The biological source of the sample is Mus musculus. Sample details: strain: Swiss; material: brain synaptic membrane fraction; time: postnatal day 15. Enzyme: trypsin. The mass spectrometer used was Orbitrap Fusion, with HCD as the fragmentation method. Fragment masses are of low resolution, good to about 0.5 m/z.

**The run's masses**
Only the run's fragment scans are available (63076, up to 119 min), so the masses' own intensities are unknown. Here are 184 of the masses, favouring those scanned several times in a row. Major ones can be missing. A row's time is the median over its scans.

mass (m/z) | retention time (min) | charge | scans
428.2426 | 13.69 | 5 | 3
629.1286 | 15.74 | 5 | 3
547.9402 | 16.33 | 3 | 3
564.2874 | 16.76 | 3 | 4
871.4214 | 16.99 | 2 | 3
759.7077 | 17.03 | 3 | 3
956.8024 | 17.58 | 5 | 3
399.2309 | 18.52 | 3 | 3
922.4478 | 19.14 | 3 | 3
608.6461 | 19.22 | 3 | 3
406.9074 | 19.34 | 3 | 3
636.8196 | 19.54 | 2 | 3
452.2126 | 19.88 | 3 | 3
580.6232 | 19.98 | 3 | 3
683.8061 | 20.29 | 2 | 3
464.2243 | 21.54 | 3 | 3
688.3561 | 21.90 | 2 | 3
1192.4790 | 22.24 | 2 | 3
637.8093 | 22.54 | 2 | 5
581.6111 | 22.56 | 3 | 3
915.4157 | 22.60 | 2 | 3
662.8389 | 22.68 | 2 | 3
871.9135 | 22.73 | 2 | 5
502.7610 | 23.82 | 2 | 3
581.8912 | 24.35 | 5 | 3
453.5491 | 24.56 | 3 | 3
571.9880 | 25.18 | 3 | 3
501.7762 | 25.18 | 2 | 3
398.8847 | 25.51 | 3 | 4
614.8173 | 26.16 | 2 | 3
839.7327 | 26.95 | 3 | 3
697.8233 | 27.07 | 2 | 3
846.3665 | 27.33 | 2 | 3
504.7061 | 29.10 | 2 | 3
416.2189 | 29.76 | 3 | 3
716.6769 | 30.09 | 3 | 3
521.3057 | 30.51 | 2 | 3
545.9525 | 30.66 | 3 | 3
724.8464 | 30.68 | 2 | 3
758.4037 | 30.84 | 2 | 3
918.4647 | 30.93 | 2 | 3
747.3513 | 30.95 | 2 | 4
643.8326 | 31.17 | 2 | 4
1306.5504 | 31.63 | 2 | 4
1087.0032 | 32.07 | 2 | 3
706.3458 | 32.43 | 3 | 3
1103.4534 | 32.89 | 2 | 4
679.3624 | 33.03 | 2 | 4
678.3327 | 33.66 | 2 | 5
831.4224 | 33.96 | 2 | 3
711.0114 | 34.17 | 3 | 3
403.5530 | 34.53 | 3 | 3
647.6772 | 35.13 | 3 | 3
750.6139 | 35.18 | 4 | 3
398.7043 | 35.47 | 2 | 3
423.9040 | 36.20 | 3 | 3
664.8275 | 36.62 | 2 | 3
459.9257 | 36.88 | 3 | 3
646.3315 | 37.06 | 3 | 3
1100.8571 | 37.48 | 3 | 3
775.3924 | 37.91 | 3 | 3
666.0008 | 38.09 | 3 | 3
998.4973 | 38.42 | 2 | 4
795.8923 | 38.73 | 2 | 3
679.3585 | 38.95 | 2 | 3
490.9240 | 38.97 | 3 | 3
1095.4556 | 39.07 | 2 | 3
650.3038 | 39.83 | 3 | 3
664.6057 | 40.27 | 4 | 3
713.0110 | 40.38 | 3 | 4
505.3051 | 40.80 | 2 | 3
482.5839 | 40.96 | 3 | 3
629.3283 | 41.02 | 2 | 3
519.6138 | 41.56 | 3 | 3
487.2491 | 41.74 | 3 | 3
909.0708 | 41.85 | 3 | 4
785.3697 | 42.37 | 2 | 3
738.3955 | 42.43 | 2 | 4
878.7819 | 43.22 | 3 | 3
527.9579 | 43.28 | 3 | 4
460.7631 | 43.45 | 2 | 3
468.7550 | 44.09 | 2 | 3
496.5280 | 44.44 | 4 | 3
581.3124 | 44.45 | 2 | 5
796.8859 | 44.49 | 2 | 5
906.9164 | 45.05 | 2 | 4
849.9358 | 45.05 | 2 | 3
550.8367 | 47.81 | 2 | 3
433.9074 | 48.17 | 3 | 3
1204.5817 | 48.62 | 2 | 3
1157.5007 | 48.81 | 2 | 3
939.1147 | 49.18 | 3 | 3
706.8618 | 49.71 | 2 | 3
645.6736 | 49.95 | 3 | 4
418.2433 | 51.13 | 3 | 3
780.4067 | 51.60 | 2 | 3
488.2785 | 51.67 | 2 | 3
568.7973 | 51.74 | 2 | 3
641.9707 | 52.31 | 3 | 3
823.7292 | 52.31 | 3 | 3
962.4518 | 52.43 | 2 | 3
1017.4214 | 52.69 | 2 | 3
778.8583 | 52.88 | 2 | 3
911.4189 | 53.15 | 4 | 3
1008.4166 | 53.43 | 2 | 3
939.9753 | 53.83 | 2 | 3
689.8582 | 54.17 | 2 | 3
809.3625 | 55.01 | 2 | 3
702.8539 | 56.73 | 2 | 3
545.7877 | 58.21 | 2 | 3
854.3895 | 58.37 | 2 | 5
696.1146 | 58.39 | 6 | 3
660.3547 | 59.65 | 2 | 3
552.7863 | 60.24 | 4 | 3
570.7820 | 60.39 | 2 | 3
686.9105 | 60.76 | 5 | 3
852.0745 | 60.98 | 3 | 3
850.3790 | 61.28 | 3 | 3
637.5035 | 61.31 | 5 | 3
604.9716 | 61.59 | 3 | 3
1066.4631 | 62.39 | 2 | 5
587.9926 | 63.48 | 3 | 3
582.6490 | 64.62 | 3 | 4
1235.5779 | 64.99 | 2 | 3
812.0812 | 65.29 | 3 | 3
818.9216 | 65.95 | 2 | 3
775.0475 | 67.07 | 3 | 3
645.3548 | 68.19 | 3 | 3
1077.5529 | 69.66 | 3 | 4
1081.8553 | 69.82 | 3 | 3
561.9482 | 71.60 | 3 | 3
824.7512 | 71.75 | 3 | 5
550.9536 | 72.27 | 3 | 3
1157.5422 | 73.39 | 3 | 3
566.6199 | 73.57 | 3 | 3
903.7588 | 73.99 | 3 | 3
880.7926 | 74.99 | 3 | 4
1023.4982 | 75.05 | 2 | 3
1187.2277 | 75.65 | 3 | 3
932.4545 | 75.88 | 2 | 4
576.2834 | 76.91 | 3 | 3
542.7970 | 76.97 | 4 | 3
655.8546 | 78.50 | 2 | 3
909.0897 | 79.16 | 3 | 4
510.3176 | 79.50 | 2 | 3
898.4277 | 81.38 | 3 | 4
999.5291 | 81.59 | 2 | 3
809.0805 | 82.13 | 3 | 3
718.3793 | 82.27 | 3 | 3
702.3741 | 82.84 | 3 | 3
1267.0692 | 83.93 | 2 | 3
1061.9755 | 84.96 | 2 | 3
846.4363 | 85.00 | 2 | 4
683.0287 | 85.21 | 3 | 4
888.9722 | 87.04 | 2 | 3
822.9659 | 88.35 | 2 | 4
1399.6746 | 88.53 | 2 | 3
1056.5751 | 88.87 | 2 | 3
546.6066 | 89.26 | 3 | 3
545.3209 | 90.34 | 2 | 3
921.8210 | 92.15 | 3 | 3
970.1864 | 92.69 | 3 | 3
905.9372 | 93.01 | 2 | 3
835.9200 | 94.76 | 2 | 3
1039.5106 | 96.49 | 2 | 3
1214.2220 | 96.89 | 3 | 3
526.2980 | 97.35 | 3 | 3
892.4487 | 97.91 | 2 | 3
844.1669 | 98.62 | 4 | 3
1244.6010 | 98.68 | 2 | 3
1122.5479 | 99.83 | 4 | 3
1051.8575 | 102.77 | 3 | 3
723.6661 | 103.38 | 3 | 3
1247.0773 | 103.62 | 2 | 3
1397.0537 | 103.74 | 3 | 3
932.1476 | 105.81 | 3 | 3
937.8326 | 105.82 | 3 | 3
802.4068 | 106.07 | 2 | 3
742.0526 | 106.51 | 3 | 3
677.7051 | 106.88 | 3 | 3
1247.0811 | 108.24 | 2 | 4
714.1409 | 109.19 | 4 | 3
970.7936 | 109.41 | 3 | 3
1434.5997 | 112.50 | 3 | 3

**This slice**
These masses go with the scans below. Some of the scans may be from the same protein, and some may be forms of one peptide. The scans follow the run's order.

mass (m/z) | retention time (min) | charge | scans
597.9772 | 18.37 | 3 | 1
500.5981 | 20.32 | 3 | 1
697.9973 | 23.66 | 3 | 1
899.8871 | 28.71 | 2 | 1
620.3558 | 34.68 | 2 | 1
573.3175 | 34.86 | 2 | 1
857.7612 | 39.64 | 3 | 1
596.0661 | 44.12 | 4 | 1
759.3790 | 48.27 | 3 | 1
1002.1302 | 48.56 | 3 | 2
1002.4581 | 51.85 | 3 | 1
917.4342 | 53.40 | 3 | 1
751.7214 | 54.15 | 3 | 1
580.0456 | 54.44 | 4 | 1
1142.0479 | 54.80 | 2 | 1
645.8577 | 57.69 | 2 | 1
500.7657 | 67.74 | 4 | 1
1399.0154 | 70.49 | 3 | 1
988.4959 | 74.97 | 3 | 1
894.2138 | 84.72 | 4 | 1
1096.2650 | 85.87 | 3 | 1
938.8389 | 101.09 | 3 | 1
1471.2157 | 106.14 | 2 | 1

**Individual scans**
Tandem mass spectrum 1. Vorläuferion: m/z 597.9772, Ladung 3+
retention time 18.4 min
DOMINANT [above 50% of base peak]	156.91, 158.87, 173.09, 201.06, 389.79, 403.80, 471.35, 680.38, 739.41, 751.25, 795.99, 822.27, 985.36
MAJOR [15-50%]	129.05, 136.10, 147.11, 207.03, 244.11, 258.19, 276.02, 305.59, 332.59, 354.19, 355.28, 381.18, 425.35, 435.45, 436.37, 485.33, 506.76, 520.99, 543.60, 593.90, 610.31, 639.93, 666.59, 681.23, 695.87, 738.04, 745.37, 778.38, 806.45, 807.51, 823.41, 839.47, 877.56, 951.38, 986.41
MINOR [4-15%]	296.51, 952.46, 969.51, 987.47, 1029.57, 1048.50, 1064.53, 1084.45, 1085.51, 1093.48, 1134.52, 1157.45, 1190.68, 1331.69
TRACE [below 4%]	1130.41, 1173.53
Top candidate: VRKEPPVYAAGSMEEK selected as M+1 [near certain]
Peak labels: y7 = 751.25; y8 = 822.27; b7^2 = 403.80; y6 = 680.38; y9 = 985.36; imm Y = 136.10; b8^2 = 485.33; y1-H2O or b2^2 = 129.05; b5^2 = 305.59; b6^2 = 354.19; y12^2 = 639.93; b5 = 610.31; y6+i = 681.23; b9^2 = 520.99; b7 = 806.45; y9+i = 986.41; y8+i = 823.41; y1 = 147.11; y2 = 276.02; b7+i = 807.51; y10 = 1084.45; b8 = 969.51; b10-H2O = 1093.48; y10+i = 1085.51

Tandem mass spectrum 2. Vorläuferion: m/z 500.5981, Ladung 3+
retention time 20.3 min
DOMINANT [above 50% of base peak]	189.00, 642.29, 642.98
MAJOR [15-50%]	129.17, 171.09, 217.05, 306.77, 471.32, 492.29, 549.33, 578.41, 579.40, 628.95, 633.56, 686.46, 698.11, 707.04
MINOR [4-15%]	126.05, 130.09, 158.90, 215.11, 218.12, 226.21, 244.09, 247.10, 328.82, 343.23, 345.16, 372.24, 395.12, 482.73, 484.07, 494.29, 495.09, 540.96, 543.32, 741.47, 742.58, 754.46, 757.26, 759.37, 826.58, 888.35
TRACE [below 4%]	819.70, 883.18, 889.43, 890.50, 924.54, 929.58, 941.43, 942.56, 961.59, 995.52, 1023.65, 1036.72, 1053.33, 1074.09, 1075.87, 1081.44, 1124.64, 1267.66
Top candidate: SEADREAELRVPK [near certain]
Peak labels: y11^2 = 642.29; a2 = 189.00; b10^2 = 579.40; y11-H2O^2 = 633.56; y12^2 = 707.04; y1-H2O = 129.17; b2 = 217.05; b11^2 = 628.95; y12-H2O^2 = 698.11; b9-H2O^2 = 492.29; y9^2 = 549.33; y8^2 = 471.32; y5^2 = 306.77; y2 = 244.09; y3 = 343.23; y6 = 741.47; y2-H2O = 226.21; b8 = 888.35; b7 = 759.37; b8+i = 889.43; y8-NH3 = 924.54

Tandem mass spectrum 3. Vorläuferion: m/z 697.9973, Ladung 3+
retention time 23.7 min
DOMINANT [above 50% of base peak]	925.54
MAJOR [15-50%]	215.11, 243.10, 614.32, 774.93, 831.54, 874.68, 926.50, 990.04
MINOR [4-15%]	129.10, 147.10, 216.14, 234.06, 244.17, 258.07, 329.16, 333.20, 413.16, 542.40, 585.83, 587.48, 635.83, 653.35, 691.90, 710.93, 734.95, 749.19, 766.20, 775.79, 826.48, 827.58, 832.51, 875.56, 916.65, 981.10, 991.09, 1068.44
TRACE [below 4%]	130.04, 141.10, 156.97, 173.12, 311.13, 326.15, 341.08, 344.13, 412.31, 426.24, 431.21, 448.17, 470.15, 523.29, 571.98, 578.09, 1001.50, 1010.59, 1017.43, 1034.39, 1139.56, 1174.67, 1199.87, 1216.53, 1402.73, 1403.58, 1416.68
Top candidate: LETSLQDRDQGGSQEDVSK [near certain]
Peak labels: y17^2 = 925.54; a2 = 215.11; b2 = 243.10; y16^2 = 874.68; y15^2 = 831.54; y18^2 = 990.04; y14^2 = 774.93; y2 = 234.06; y18-H2O^2 = 981.10; y13^2 = 710.93; p-H2O^3 = 691.90; y3 = 333.20; y17-H2O^2 = 916.65; y12^2 = 653.35; y1 = 147.10; y1-H2O = 129.10; b4-H2O = 413.16; y4 = 448.17; b3 = 344.13; y10-NH3 = 1017.43; b3-H2O = 326.15; y10 = 1034.39

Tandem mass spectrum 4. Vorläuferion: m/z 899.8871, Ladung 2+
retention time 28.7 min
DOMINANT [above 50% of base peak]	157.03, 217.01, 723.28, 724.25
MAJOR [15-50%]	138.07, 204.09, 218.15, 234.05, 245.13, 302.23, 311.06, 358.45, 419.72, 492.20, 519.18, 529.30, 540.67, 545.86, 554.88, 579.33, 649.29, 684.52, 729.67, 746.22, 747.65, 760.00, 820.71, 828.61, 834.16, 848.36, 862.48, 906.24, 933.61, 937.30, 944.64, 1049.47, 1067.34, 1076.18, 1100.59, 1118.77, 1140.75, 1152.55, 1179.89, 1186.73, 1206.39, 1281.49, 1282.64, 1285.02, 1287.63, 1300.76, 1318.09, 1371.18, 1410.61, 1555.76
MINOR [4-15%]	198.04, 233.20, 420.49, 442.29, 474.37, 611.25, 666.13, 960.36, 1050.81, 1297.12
Top candidate: MLGSEESQDVGSSEESK [near certain]
Peak labels: a2 = 217.01; y7 = 723.28; b2 = 245.13; y2 = 234.05; y12 = 1281.49; y9 = 937.30; b3 = 302.23; y11 = 1152.55; b8 = 862.48; y12+i = 1282.64; y13 = 1410.61; y4 = 492.20; y5 = 579.33; y6-NH3 = 649.29; y6 = 666.13; b9-NH3 = 960.36

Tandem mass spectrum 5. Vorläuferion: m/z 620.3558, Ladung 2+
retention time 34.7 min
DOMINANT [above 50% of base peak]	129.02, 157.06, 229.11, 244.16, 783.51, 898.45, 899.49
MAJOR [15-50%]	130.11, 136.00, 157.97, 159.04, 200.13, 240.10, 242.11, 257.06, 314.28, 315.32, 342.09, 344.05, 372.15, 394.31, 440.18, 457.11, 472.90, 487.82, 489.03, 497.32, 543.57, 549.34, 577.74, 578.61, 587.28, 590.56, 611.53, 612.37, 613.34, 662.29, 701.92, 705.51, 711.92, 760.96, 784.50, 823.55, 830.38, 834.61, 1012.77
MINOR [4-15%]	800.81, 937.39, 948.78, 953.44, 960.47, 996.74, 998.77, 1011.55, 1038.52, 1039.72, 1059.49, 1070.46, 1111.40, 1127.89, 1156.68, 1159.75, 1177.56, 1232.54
Top candidate: GGNLDGLLQKPK [near certain]
Peak labels: y8 = 898.45; b3 = 229.11; y2 = 244.16; y1-H2O = 129.02; y8+i = 899.49; y7 = 783.51; y3 = 372.15; p-H2O^2 = 611.53; b5 = 457.11; y7+i = 784.50; b5-NH3 = 440.18; b4 = 342.09; y9 = 1011.55

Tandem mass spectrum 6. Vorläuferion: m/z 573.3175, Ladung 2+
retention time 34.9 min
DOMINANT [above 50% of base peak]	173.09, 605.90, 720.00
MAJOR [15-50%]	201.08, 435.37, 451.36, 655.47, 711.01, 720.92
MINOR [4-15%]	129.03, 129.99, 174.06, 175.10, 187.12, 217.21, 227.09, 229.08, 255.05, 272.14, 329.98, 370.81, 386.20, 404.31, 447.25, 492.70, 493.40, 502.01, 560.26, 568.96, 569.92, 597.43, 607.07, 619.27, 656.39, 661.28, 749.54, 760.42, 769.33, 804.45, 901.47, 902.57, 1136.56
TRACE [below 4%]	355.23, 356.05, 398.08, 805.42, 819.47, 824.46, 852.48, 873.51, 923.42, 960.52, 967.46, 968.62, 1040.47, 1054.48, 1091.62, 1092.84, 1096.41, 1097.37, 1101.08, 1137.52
Top candidate: ANSLVTLGSQR [likely]
Peak labels: y6 = 661.28; y1 = 175.10; y4 = 447.25; y5 = 560.26; b4 = 386.20; b3-H2O = 255.05; y7 = 760.42; y9 = 960.52; y8 = 873.51

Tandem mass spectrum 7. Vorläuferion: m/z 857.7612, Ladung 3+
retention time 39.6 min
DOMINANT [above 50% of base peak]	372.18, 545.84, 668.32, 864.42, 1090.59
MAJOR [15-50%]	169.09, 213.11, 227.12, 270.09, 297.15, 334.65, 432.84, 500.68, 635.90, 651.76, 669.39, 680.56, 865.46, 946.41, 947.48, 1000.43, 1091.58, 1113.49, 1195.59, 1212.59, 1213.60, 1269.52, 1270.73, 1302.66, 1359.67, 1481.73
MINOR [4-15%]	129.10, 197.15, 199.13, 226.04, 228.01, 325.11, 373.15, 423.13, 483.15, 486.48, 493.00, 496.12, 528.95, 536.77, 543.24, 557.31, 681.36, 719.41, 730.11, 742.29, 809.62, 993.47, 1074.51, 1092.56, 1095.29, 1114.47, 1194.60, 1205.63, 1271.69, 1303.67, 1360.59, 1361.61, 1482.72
Top candidate: AGKEQGGNEELVGPDPEPVPAQPQK [near certain]
Peak labels: y8 = 864.42; y6 = 668.32; y10 = 1090.59; y10^2 = 545.84; y3 = 372.18; b12 = 1212.59; y8+i = 865.46; y13^2 = 680.56; y8^2 = 432.84; b11 = 1113.49; y6+i = 669.39; y10+i = 1091.58; y13 = 1359.67; y12^2 = 651.76; b10 = 1000.43; b12+i = 1213.60; b10^2 = 500.68; b13 = 1269.52; b15 = 1481.73; b12-NH3 = 1195.59; y6^2 = 334.65; y12 = 1302.66; b11^2 = 557.31; a6 = 543.24; b12-H2O = 1194.60; b11+i = 1114.47; y12+i = 1303.67; y13+i = 1360.59; y9 = 993.47; b15+i = 1482.72; y14^2 = 730.11; b8 = 742.29; y11 = 1205.63; y3+i = 373.15

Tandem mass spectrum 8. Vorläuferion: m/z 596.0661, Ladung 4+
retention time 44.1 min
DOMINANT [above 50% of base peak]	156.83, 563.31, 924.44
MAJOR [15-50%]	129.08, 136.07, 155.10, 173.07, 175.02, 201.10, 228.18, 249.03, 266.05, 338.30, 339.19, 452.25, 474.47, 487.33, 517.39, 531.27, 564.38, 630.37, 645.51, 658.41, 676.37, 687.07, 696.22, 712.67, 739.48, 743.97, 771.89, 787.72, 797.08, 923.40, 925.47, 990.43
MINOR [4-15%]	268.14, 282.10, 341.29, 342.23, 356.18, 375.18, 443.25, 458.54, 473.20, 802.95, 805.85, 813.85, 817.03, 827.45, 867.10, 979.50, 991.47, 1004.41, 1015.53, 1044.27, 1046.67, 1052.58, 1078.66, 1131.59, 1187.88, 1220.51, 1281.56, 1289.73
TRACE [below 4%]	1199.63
Top candidate: HSLPQLLDSTGTSQEYHIVKK [near certain]
Peak labels: b5 = 563.31; y14^2 = 797.08; b6 = 676.37; y1-H2O = 129.08; y11^2 = 645.51; b5+i = 564.38; b6-H2O = 658.41; imm Y = 136.07; y13^2 = 739.48; b3 = 338.30; y12^2 = 696.22; y12-H2O^2 = 687.07; y4 = 487.33; b5^2 = 282.10; y11 = 1289.73; y3-H2O = 356.18; b18^2 = 1004.41

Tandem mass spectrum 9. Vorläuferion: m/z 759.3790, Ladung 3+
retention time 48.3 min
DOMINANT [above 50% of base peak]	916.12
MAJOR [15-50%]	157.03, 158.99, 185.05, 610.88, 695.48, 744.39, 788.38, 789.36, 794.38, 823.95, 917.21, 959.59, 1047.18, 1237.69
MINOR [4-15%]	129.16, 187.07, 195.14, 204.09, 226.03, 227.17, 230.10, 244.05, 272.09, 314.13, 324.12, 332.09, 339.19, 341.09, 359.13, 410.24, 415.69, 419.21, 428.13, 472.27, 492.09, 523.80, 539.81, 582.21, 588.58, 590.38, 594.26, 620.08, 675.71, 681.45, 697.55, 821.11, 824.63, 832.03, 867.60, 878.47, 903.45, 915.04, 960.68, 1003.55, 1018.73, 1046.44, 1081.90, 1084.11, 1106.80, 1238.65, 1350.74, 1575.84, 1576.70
Top candidate: LASSSPSAPQLPSKMPDYSQGK [near certain]
Peak labels: y17^2 = 916.12; b2 = 185.05; y14^2 = 788.38; y11 = 1237.69; a2 = 157.03; y18^2 = 959.59; y7 = 794.38; y15^2 = 823.95; y20^2 = 1046.44; b5-H2O = 428.13; y14 = 1575.84; y11+i = 1238.65; y1-H2O = 129.16; b3 = 272.09; b4-H2O = 341.09; a3 = 244.05; y6 = 697.55; y2 = 204.09; y12^2 = 675.71; y5 = 582.21; y2-NH3 = 187.07; y16^2 = 867.60; b4 = 359.13; y21^2 = 1081.90; y4 = 419.21; y3 = 332.09; y12 = 1350.74; y3-H2O = 314.13; y14+i = 1576.70

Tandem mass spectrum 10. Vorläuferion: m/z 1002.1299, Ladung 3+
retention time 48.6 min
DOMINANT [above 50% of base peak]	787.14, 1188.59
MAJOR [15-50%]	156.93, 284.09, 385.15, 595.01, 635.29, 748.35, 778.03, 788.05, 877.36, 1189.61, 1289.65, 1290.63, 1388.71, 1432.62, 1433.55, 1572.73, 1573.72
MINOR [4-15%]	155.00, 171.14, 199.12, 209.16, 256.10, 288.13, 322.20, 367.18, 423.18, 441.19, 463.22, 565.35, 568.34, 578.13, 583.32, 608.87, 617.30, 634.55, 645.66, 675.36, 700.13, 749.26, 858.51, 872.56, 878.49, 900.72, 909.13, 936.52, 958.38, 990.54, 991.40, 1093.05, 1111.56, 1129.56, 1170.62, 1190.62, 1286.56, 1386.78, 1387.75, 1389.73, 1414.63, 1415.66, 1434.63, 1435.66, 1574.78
Top candidate: AHLTYNGNSGNSSEPGETPTLELGDQTSK [near certain]
Peak labels: y15^2 = 787.14; y11 = 1188.59; y11+i = 1189.61; b14 = 1432.62; y15-H2O^2 = 778.03; b14+i = 1433.55; y11^2 = 595.01; y6 = 635.29; y12 = 1289.65; y7 = 748.35; y8 = 877.36; y15+i = 1573.72; y12+i = 1290.63; y15 = 1572.73; y12^2 = 645.66; b2 = 209.16; b14-H2O = 1414.63; y7+i = 749.26; y8+i = 878.49; y9 = 990.54; b12^2 = 608.87; b18^2 = 909.13; b3 = 322.20; y6-H2O = 617.30; b4 = 423.18; b17^2 = 858.51; b11-H2O = 1111.56; y11-H2O = 1170.62; b11 = 1129.56; y5 = 578.13; b5-H2O = 568.34; b9 = 958.38; y9+i = 991.40; y4 = 463.22; b13-NH3 = 1286.56; b11^2 = 565.35

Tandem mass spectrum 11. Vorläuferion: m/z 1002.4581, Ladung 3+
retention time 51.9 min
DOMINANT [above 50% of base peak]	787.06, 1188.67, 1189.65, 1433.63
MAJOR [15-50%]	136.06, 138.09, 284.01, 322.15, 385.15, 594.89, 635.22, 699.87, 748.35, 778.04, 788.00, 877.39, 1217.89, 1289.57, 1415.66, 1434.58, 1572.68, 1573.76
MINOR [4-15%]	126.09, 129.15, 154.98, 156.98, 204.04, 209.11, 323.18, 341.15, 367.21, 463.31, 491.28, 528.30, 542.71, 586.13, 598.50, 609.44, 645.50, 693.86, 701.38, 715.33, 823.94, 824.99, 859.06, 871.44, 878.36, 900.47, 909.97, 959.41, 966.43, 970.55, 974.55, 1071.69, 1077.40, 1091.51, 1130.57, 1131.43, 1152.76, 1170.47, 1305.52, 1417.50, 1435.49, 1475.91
Compared with scan 10, this peptide measures about 0.98 Da heavier. Recurring here: scan 10's y7, y8, y11, y11^2, y12, y12^2, y15 and y15^2.
Top candidate: AHLTYN(+0.98)GNSGNSSEPGETPTLELGDQTSK [very likely]; else AHLTYNGNSGN(+0.98)SSEPGETPTLELGDQTSK [long shot]
Peak labels for the first candidate: y15^2 = 787.06; y11 = 1188.67; y11+i = 1189.65; b14 = 1433.63; y11^2 = 594.89; y6 = 635.22; y15-H2O^2 = 778.04; imm Y = 136.06; b14+i = 1434.58; y15 = 1572.68; y8 = 877.39; y15+i = 1573.76; y7 = 748.35; b3 = 322.15; y12 = 1289.57; b6 = 701.38; b11 = 1130.57; y4 = 463.31; y10 = 1091.51; y1-H2O = 129.15; y8+i = 878.36; b12^2 = 609.44; b18-H2O^2 = 900.47; b17^2 = 859.06; b11+i = 1131.43; b5 = 586.13; b9 = 959.41; b2 = 209.11; y12^2 = 645.50

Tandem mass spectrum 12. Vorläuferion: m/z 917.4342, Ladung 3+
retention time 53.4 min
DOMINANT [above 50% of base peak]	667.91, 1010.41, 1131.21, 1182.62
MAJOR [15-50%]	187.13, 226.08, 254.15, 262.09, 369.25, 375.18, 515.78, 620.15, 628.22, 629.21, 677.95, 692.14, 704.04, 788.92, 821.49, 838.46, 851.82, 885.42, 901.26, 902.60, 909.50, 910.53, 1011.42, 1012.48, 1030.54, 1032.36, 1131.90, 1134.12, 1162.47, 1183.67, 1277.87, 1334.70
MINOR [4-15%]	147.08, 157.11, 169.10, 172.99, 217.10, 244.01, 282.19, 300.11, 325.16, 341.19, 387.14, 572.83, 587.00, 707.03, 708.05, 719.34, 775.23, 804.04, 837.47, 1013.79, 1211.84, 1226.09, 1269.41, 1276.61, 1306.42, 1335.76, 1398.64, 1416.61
Top candidate: EGLSPPSPSHSPQDPQVTAMSGSLSEK [near certain]
Peak labels: y23^2 = 1182.62; y13^2 = 667.91; y10 = 1010.41; y22^2 = 1134.12; y10+i = 1011.42; y8 = 838.46; y9 = 909.50; y13 = 1334.70; b16^2 or y8-NH3 = 821.49; b4-H2O = 369.25; b2 = 187.13; y24^2 = 1226.09; b2-H2O = 169.10; b14 = 1416.61; b4 = 387.14; b14-H2O = 1398.64; b3 = 300.11; y1 = 147.08; y13+i = 1335.76; b3-H2O or y5^2 = 282.19

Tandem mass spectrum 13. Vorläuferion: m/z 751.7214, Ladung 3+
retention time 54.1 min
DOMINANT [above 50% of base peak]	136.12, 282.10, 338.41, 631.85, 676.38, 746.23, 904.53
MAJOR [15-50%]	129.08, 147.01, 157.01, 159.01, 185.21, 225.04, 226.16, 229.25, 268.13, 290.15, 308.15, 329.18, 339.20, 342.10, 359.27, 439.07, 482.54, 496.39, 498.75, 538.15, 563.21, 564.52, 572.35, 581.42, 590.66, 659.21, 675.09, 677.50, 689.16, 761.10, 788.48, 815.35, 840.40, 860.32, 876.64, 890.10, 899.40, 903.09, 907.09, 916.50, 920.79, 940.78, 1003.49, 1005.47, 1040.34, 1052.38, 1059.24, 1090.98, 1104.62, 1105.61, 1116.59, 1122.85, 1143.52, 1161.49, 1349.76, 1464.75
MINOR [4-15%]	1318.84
Against scan 8, this peptide measures about 128.09 Da lighter. Shared peaks include scan 8's b5, b5^2 and b6. Shifted by that mass, divided by the ion's charge: that scan's y4 to 359.27 (y3 here), y11 to 1161.49 (y10 here), y11^2 to 581.42 (y10^2 here), y12^2 to 631.85 (y11^2 here).
Top candidate: HSLPQLLDSTGTSQEYHIVK [near certain]
Peak labels: b6 = 676.38; b8 = 904.53; imm Y = 136.12; b5^2 = 282.10; y11^2 = 631.85; b2 = 225.04; y10 = 1161.49; b5 = 563.21; y7 = 916.50; b6+i = 677.50; y1-H2O = 129.08; y10^2 = 581.42; y1 = 147.01; y5 = 659.21; y15^3 = 564.52; y12 = 1349.76; y3 = 359.27; b10-H2O^2 or b10-NH3^2 = 538.15; y6 = 788.48; y2-NH3 = 229.25; y10-H2O^2 = 572.35; y13 = 1464.75; y8 = 1003.49; y9 = 1104.62; y3-NH3 = 342.10; y4 = 496.39

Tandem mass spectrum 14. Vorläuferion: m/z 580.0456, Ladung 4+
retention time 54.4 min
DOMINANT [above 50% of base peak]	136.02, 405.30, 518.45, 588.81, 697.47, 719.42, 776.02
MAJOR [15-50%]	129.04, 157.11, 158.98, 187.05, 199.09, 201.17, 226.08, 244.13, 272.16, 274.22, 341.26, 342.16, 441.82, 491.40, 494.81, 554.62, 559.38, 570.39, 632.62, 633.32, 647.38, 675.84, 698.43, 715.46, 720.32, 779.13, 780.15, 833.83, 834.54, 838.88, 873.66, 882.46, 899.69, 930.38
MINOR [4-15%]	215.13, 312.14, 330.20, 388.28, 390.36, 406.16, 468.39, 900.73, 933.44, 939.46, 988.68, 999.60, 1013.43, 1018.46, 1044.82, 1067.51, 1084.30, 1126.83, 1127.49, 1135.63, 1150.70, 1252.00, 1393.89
Top candidate: LSGGVHRLESVEEYNELMVR [near certain]
Peak labels: y4 = 518.45; imm Y = 136.02; b13^2 = 697.47; y3 = 405.30; y5 = 647.38; b12^2 = 633.32; y1-H2O = 157.11; b11-H2O^2 = 559.38; b19^3 = 715.46; b14^2 = 779.13; b2 = 201.17; y2 = 274.22; y3-NH3 = 388.28; y3+i = 406.16; b11 = 1135.63; b13 = 1393.89; b10-H2O = 1018.46

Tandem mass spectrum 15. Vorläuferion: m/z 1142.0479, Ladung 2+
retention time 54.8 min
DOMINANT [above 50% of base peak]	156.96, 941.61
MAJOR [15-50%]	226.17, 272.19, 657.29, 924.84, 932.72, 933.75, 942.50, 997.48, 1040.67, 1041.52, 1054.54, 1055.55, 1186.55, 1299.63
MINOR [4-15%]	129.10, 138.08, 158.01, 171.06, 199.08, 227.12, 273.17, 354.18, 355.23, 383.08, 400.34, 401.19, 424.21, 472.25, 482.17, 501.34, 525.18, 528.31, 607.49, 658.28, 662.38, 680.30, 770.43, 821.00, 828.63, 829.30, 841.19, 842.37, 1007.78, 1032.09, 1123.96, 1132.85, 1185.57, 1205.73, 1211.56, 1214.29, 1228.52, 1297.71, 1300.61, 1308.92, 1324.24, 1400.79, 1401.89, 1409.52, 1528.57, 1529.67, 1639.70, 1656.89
Top candidate: DSPTPQQQTNMGGGILEQQPR selected as M+1 [near certain]
Peak labels: y17^2 = 941.61; y1-H2O = 156.96; y2 = 272.19; y10 = 1054.54; y19^2 = 1040.67; y9 = 997.48; y12 = 1299.63; y10+i = 1055.55; y5 = 657.29; y12+i = 1300.61; y6 = 770.43; y4 = 528.31; y13 = 1400.79; y11 = 1185.57; y15-NH3 = 1639.70; p-H2O^2 = 1132.85; y3 = 400.34; b11-NH3 = 1211.56; y15 = 1656.89; y5+i = 658.28; b4 = 401.19; y13+i = 1401.89; b11 = 1228.52; b4-H2O = 383.08

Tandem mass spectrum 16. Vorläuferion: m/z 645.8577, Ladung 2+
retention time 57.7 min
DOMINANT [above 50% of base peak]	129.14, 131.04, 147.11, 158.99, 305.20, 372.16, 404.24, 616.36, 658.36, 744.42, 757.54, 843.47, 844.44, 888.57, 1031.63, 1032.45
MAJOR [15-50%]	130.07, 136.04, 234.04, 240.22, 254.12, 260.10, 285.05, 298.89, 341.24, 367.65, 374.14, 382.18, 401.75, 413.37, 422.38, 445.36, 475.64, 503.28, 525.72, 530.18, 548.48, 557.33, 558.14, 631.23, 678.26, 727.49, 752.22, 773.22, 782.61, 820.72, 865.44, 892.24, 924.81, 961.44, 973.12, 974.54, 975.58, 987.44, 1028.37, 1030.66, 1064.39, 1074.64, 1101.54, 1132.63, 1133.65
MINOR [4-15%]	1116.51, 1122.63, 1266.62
Top candidate: SATGMVQLVVASK [near certain]
Peak labels: y7 = 744.42; y1-H2O = 129.14; y8 = 843.47; b2 = 158.99; y6 = 616.36; y10 = 1031.63; a2 = 131.04; y1 = 147.11; y3 = 305.20; y4 = 404.24; y2 = 234.04; y5 = 503.28; y9 = 974.54; b3 = 260.10; y8^2 = 422.38; y8-H2O^2 = 413.37; y11 = 1132.63; y9+i = 975.58

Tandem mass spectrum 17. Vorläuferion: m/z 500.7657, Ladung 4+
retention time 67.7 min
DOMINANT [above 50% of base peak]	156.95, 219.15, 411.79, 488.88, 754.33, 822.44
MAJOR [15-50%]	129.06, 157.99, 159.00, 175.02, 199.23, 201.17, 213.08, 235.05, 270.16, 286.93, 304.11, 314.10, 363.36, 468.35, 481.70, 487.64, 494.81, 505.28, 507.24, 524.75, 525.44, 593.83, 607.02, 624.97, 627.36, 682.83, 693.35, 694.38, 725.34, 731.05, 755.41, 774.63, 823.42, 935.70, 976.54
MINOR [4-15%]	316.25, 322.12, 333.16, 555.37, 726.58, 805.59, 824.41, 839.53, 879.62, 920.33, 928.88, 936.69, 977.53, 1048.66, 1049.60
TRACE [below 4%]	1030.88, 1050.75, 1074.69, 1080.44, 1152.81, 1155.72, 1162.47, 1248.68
Top candidate: MSSFSPDSLLLPHRVWK [near certain]
Peak labels: y6 = 822.44; b2 = 219.15; imm W = 159.00; y11^2 = 682.83; y10^2 = 624.97; y6+i = 823.42; y1-H2O = 129.06; b2-H2O = 201.17; y7 = 935.70; y5^2 = 363.36; y5 = 725.34; y12^2 = 731.05; y13^2 = 774.63; y2 = 333.16; y2-NH3 = 316.25; y8 = 1048.66; y7+i = 936.69; y6-NH3 = 805.59; y8+i = 1049.60; y10 = 1248.68

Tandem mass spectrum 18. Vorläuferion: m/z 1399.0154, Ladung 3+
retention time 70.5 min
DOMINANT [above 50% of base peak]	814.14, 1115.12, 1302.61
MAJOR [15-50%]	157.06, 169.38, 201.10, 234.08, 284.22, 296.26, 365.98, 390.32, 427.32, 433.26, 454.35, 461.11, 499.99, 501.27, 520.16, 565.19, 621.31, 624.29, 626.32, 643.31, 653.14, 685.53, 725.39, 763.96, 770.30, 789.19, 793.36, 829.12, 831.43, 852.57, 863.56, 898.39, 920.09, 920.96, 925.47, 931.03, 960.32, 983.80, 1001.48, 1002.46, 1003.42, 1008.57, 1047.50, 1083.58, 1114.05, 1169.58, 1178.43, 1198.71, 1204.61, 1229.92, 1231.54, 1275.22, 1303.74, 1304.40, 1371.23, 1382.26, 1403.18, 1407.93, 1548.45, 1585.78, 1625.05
Top candidate: EVRPDSSETPAVTEQVLQPESLSQPVSPGTSEPESQGVSK selected as M+2 [likely]; else EVRPDSSETPAVTEQVLQ(+0.98)PESLSQPVSPGTSEPESQGVSK selected as M+1 [long shot]
Peak labels for the first candidate: y13 = 1302.61; b15^2 = 814.14; b9 = 1001.48; b16^2 = 863.56; b17^2 = 920.09; y16 = 1585.78; y10 = 1047.50; b9+i = 1002.46; y4 = 390.32; y16^2 = 793.36; b13^2 = 685.53; y9 = 960.32; y30^2 = 1548.45; y5-NH3 or b9^2 = 501.27; y8 = 831.43; a2 = 201.10; y23^2 = 1178.43; b11 = 1169.58; y13+i = 1303.74; y2 = 234.08; y22^2 = 1114.05; b26^2 = 1403.18; y25-H2O^2 = 1275.22

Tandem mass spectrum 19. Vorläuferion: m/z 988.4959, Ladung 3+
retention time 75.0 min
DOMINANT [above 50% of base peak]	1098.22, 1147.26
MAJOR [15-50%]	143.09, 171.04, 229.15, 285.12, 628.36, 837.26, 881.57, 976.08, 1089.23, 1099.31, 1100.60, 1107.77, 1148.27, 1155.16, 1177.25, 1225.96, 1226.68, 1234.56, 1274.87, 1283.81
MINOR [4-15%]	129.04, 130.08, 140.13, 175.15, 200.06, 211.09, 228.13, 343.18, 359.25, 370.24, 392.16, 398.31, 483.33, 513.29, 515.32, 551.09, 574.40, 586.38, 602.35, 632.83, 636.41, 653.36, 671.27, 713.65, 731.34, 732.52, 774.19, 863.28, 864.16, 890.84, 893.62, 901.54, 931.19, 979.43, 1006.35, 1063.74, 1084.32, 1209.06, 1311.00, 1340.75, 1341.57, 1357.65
Top candidate: GLNLDGTPALSTLGGFSPASKPSS(+79.97)PREVK [very likely]; else GLNLDGTPALSTLGGFSPASKPS(+79.97)SPREVK [long shot]
Peak labels for the first candidate: y22^2 = 1147.26; y22-H3PO4^2 or y21^2 = 1098.22; y25^2 = 1283.81; b3 = 285.12; y24^2 = 1225.96; y24-H3PO4^2 = 1177.25; b2 = 171.04; y9 = 1107.77; y2-NH3 = 229.15; y5 = 628.36; y8-H3PO4 = 881.57; a2 or b3^2 = 143.09; y8 = 979.43; y19^2 = 1006.35; y1-H2O = 129.04; b7-H2O = 653.36; b7 = 671.27; y2-H2O = 228.13; a4 = 370.24; b5 = 513.29; y12-H3PO4^2 = 632.83; b27-H3PO4^2 = 1311.00

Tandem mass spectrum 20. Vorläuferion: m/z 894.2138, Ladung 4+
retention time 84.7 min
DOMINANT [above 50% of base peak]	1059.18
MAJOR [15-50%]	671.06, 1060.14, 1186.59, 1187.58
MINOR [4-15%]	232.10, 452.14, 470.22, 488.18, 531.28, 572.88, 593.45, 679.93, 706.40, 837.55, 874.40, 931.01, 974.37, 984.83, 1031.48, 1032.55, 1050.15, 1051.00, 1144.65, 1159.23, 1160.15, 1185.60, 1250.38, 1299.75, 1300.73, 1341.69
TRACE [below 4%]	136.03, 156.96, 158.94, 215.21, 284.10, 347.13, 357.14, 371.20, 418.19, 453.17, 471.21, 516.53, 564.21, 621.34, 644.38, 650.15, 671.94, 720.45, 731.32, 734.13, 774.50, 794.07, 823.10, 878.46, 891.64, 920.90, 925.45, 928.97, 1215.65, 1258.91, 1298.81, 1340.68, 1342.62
Top candidate: VYTRPEDLGLLTVPATQREESGSSLTEILADGR [very likely]
Peak labels: y20^2 = 1059.18; b18^3 or b12-H2O^2 = 671.06; b10 = 1144.65; y22^2 or y32^3 = 1159.23; b9 = 1031.48; b10^2 = 572.88; y2 = 232.10; b12^2 = 679.93; b9+i = 1032.55; y5 = 531.28; b8 = 974.37; y8 = 874.40; b12-H2O = 1340.68; y4 = 418.19; y6 = 644.38; imm Y = 136.03; y3 = 347.13; y23^2 = 1215.65

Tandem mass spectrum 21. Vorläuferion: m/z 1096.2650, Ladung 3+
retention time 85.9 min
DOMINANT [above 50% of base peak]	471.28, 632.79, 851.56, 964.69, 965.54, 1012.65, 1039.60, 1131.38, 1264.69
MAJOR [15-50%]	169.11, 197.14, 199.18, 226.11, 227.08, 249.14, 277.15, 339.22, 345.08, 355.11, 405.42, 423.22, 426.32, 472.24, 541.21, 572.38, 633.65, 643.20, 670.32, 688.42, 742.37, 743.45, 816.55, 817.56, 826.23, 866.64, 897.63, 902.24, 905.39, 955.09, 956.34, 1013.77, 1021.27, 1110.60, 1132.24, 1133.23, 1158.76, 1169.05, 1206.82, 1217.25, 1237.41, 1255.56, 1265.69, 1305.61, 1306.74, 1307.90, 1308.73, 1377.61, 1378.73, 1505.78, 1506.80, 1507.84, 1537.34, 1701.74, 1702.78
Top candidate: FKELGIQPVPLQTITNENPAGPSLGTIPQAR [very likely]
Peak labels: y4 = 471.28; y13 = 1264.69; y13^2 = 632.79; y10 = 1039.60; y7 = 742.37; b7 = 816.55; b17^2 = 955.09; y13+i = 1265.69; y14 = 1378.73; b7+i = 817.56; b6-H2O = 670.32; y4+i = 472.24; b6 = 688.42

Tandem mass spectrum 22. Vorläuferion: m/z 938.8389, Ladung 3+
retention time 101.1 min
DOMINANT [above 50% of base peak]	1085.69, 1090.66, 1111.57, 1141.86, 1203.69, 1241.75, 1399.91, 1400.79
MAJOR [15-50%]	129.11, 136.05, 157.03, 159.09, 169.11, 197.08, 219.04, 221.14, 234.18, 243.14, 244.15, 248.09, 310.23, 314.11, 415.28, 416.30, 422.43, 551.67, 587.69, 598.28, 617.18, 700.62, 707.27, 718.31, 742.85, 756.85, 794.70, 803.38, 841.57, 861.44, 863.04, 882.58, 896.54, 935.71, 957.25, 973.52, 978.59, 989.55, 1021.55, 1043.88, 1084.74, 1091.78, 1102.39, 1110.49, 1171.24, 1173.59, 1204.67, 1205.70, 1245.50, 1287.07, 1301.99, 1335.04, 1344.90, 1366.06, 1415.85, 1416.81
Top candidate: LTDKSEDALEALEPVLTSQNILSISK [very likely]
Peak labels: y13+i = 1400.79; y13 = 1399.91; y10 = 1090.66; y11 = 1203.69; y13^2 = 700.62; b18^2 = 957.25; y9 = 989.55; b11 = 1173.59; y10+i = 1091.78; b9 = 973.52; y11+i = 1204.67; b13 = 1415.85; y4-H2O = 416.30; b25^2 = 1335.04; y2 = 234.18; b13+i = 1416.81; b16^2 = 863.04; b2-H2O = 197.08; b14^2 = 756.85; y1-H2O = 129.11

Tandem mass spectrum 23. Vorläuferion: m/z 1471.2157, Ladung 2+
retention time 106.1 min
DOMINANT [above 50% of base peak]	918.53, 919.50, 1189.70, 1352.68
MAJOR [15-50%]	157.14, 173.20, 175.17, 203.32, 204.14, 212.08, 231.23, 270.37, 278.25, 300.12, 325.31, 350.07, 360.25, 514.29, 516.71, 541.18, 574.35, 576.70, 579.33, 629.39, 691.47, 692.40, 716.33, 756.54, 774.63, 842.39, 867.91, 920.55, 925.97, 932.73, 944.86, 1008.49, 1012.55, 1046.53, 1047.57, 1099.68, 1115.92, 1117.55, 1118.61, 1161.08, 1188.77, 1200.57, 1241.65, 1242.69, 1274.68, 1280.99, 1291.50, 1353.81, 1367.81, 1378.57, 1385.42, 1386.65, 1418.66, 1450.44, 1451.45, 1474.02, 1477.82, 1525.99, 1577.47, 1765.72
Top candidate: MVVEPSLQDDSEFLYAAQPELLQYR [very likely]
Peak labels: y7 = 918.53; y9 = 1117.55; y9+i = 1118.61; a2 = 203.32; y10 = 1188.77; b2 = 231.23; y8 = 1046.53; y5 = 692.40; y1-H2O = 157.14; y9-H2O = 1099.68; y4 = 579.33; b7 = 756.54; b13 = 1477.82; y1 = 175.17

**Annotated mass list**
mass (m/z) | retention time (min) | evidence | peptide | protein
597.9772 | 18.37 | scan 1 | VRKEPPVYAAGSMEEK selected as M+1 | Znf512
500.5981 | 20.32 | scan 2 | SEADREAELRVPK | Pdzd2
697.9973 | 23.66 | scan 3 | LETSLQDRDQGGSQEDVSK | Epb41l1
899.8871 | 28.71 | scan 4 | MLGSEESQDVGSSEESK | Pdzd2
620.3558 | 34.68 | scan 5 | GGNLDGLLQKPK | Pdzd2
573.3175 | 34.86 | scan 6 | ANSLVTLGSQR (uncertain) | Pdzd2, if the peptide is right
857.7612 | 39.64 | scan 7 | AGKEQGGNEELVGPDPEPVPAQPQK | Znf512
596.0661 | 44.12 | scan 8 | HSLPQLLDSTGTSQEYHIVKK | Pdzd2
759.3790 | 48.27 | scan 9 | LASSSPSAPQLPSKMPDYSQGK | Pdzd2
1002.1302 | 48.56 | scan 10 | AHLTYNGNSGNSSEPGETPTLELGDQTSK | Pdzd2
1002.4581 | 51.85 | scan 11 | AHLTYN(+0.98)GNSGNSSEPGETPTLELGDQTSK (site uncertain) | Pdzd2
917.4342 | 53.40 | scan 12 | EGLSPPSPSHSPQDPQVTAMSGSLSEK | Pdzd2
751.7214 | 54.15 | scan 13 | HSLPQLLDSTGTSQEYHIVK | Pdzd2
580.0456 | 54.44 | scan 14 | LSGGVHRLESVEEYNELMVR | Pdzd2
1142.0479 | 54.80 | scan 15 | DSPTPQQQTNMGGGILEQQPR selected as M+1 | Hap1
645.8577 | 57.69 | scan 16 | SATGMVQLVVASK | Pdzd2
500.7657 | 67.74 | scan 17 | MSSFSPDSLLLPHRVWK | Herc2
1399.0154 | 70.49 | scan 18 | EVRPDSSETPAVTEQVLQPESLSQPVSPGTSEPESQGVSK selected as M+2 (uncertain) | Pdzd2
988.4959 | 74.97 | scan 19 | GLNLDGTPALSTLGGFSPASKPSS(+79.97)PREVK (site uncertain) | Ccnl1
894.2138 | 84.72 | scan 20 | VYTRPEDLGLLTVPATQREESGSSLTEILADGR | Epb41l1
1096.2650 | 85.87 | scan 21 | FKELGIQPVPLQTITNENPAGPSLGTIPQAR | Herc2
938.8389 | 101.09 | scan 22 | LTDKSEDALEALEPVLTSQNILSISK | Nbas
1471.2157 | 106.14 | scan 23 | MVVEPSLQDDSEFLYAAQPELLQYR | Nbas

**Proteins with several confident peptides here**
- Scans 1 and 7: 2 peptides of Zinc finger protein 512 (Znf512, Q69Z99). These scans cover residues 146-161 and 525-549 of its 562 residues.
- Scans 2, 4, 5, 8, 9, 10, 11, 12, 13, 14, 16 and 18: 11 peptides of PDZ domain-containing protein 2 (Pdzd2, E9Q1M1). These scans cover residues 183-211, 284-296, 406-418, 471-487, 507-526, 544-564, 1239-1278, 1731-1742, 2117-2138 and 2187-2213 of its 2796 residues. Scan 6 may belong here too.
- Scans 3 and 20: 2 peptides of Erythrocyte membrane protein band 4.1 like 1 (Epb41l1, E9PV14). These scans cover residues 566-598 and 1065-1083 of its 1556 residues.
- Scans 17 and 21: 2 peptides of E3 ubiquitin-protein ligase HERC2 (Herc2, Q4U2R1). These scans cover residues 1755-1785 and 4453-4469 of its 4836 residues.
- Scans 22 and 23: 2 peptides of Neuroblastoma amplified sequence (Nbas, E9Q411). These scans cover residues 808-832 and 1788-1813 of its 2356 residues.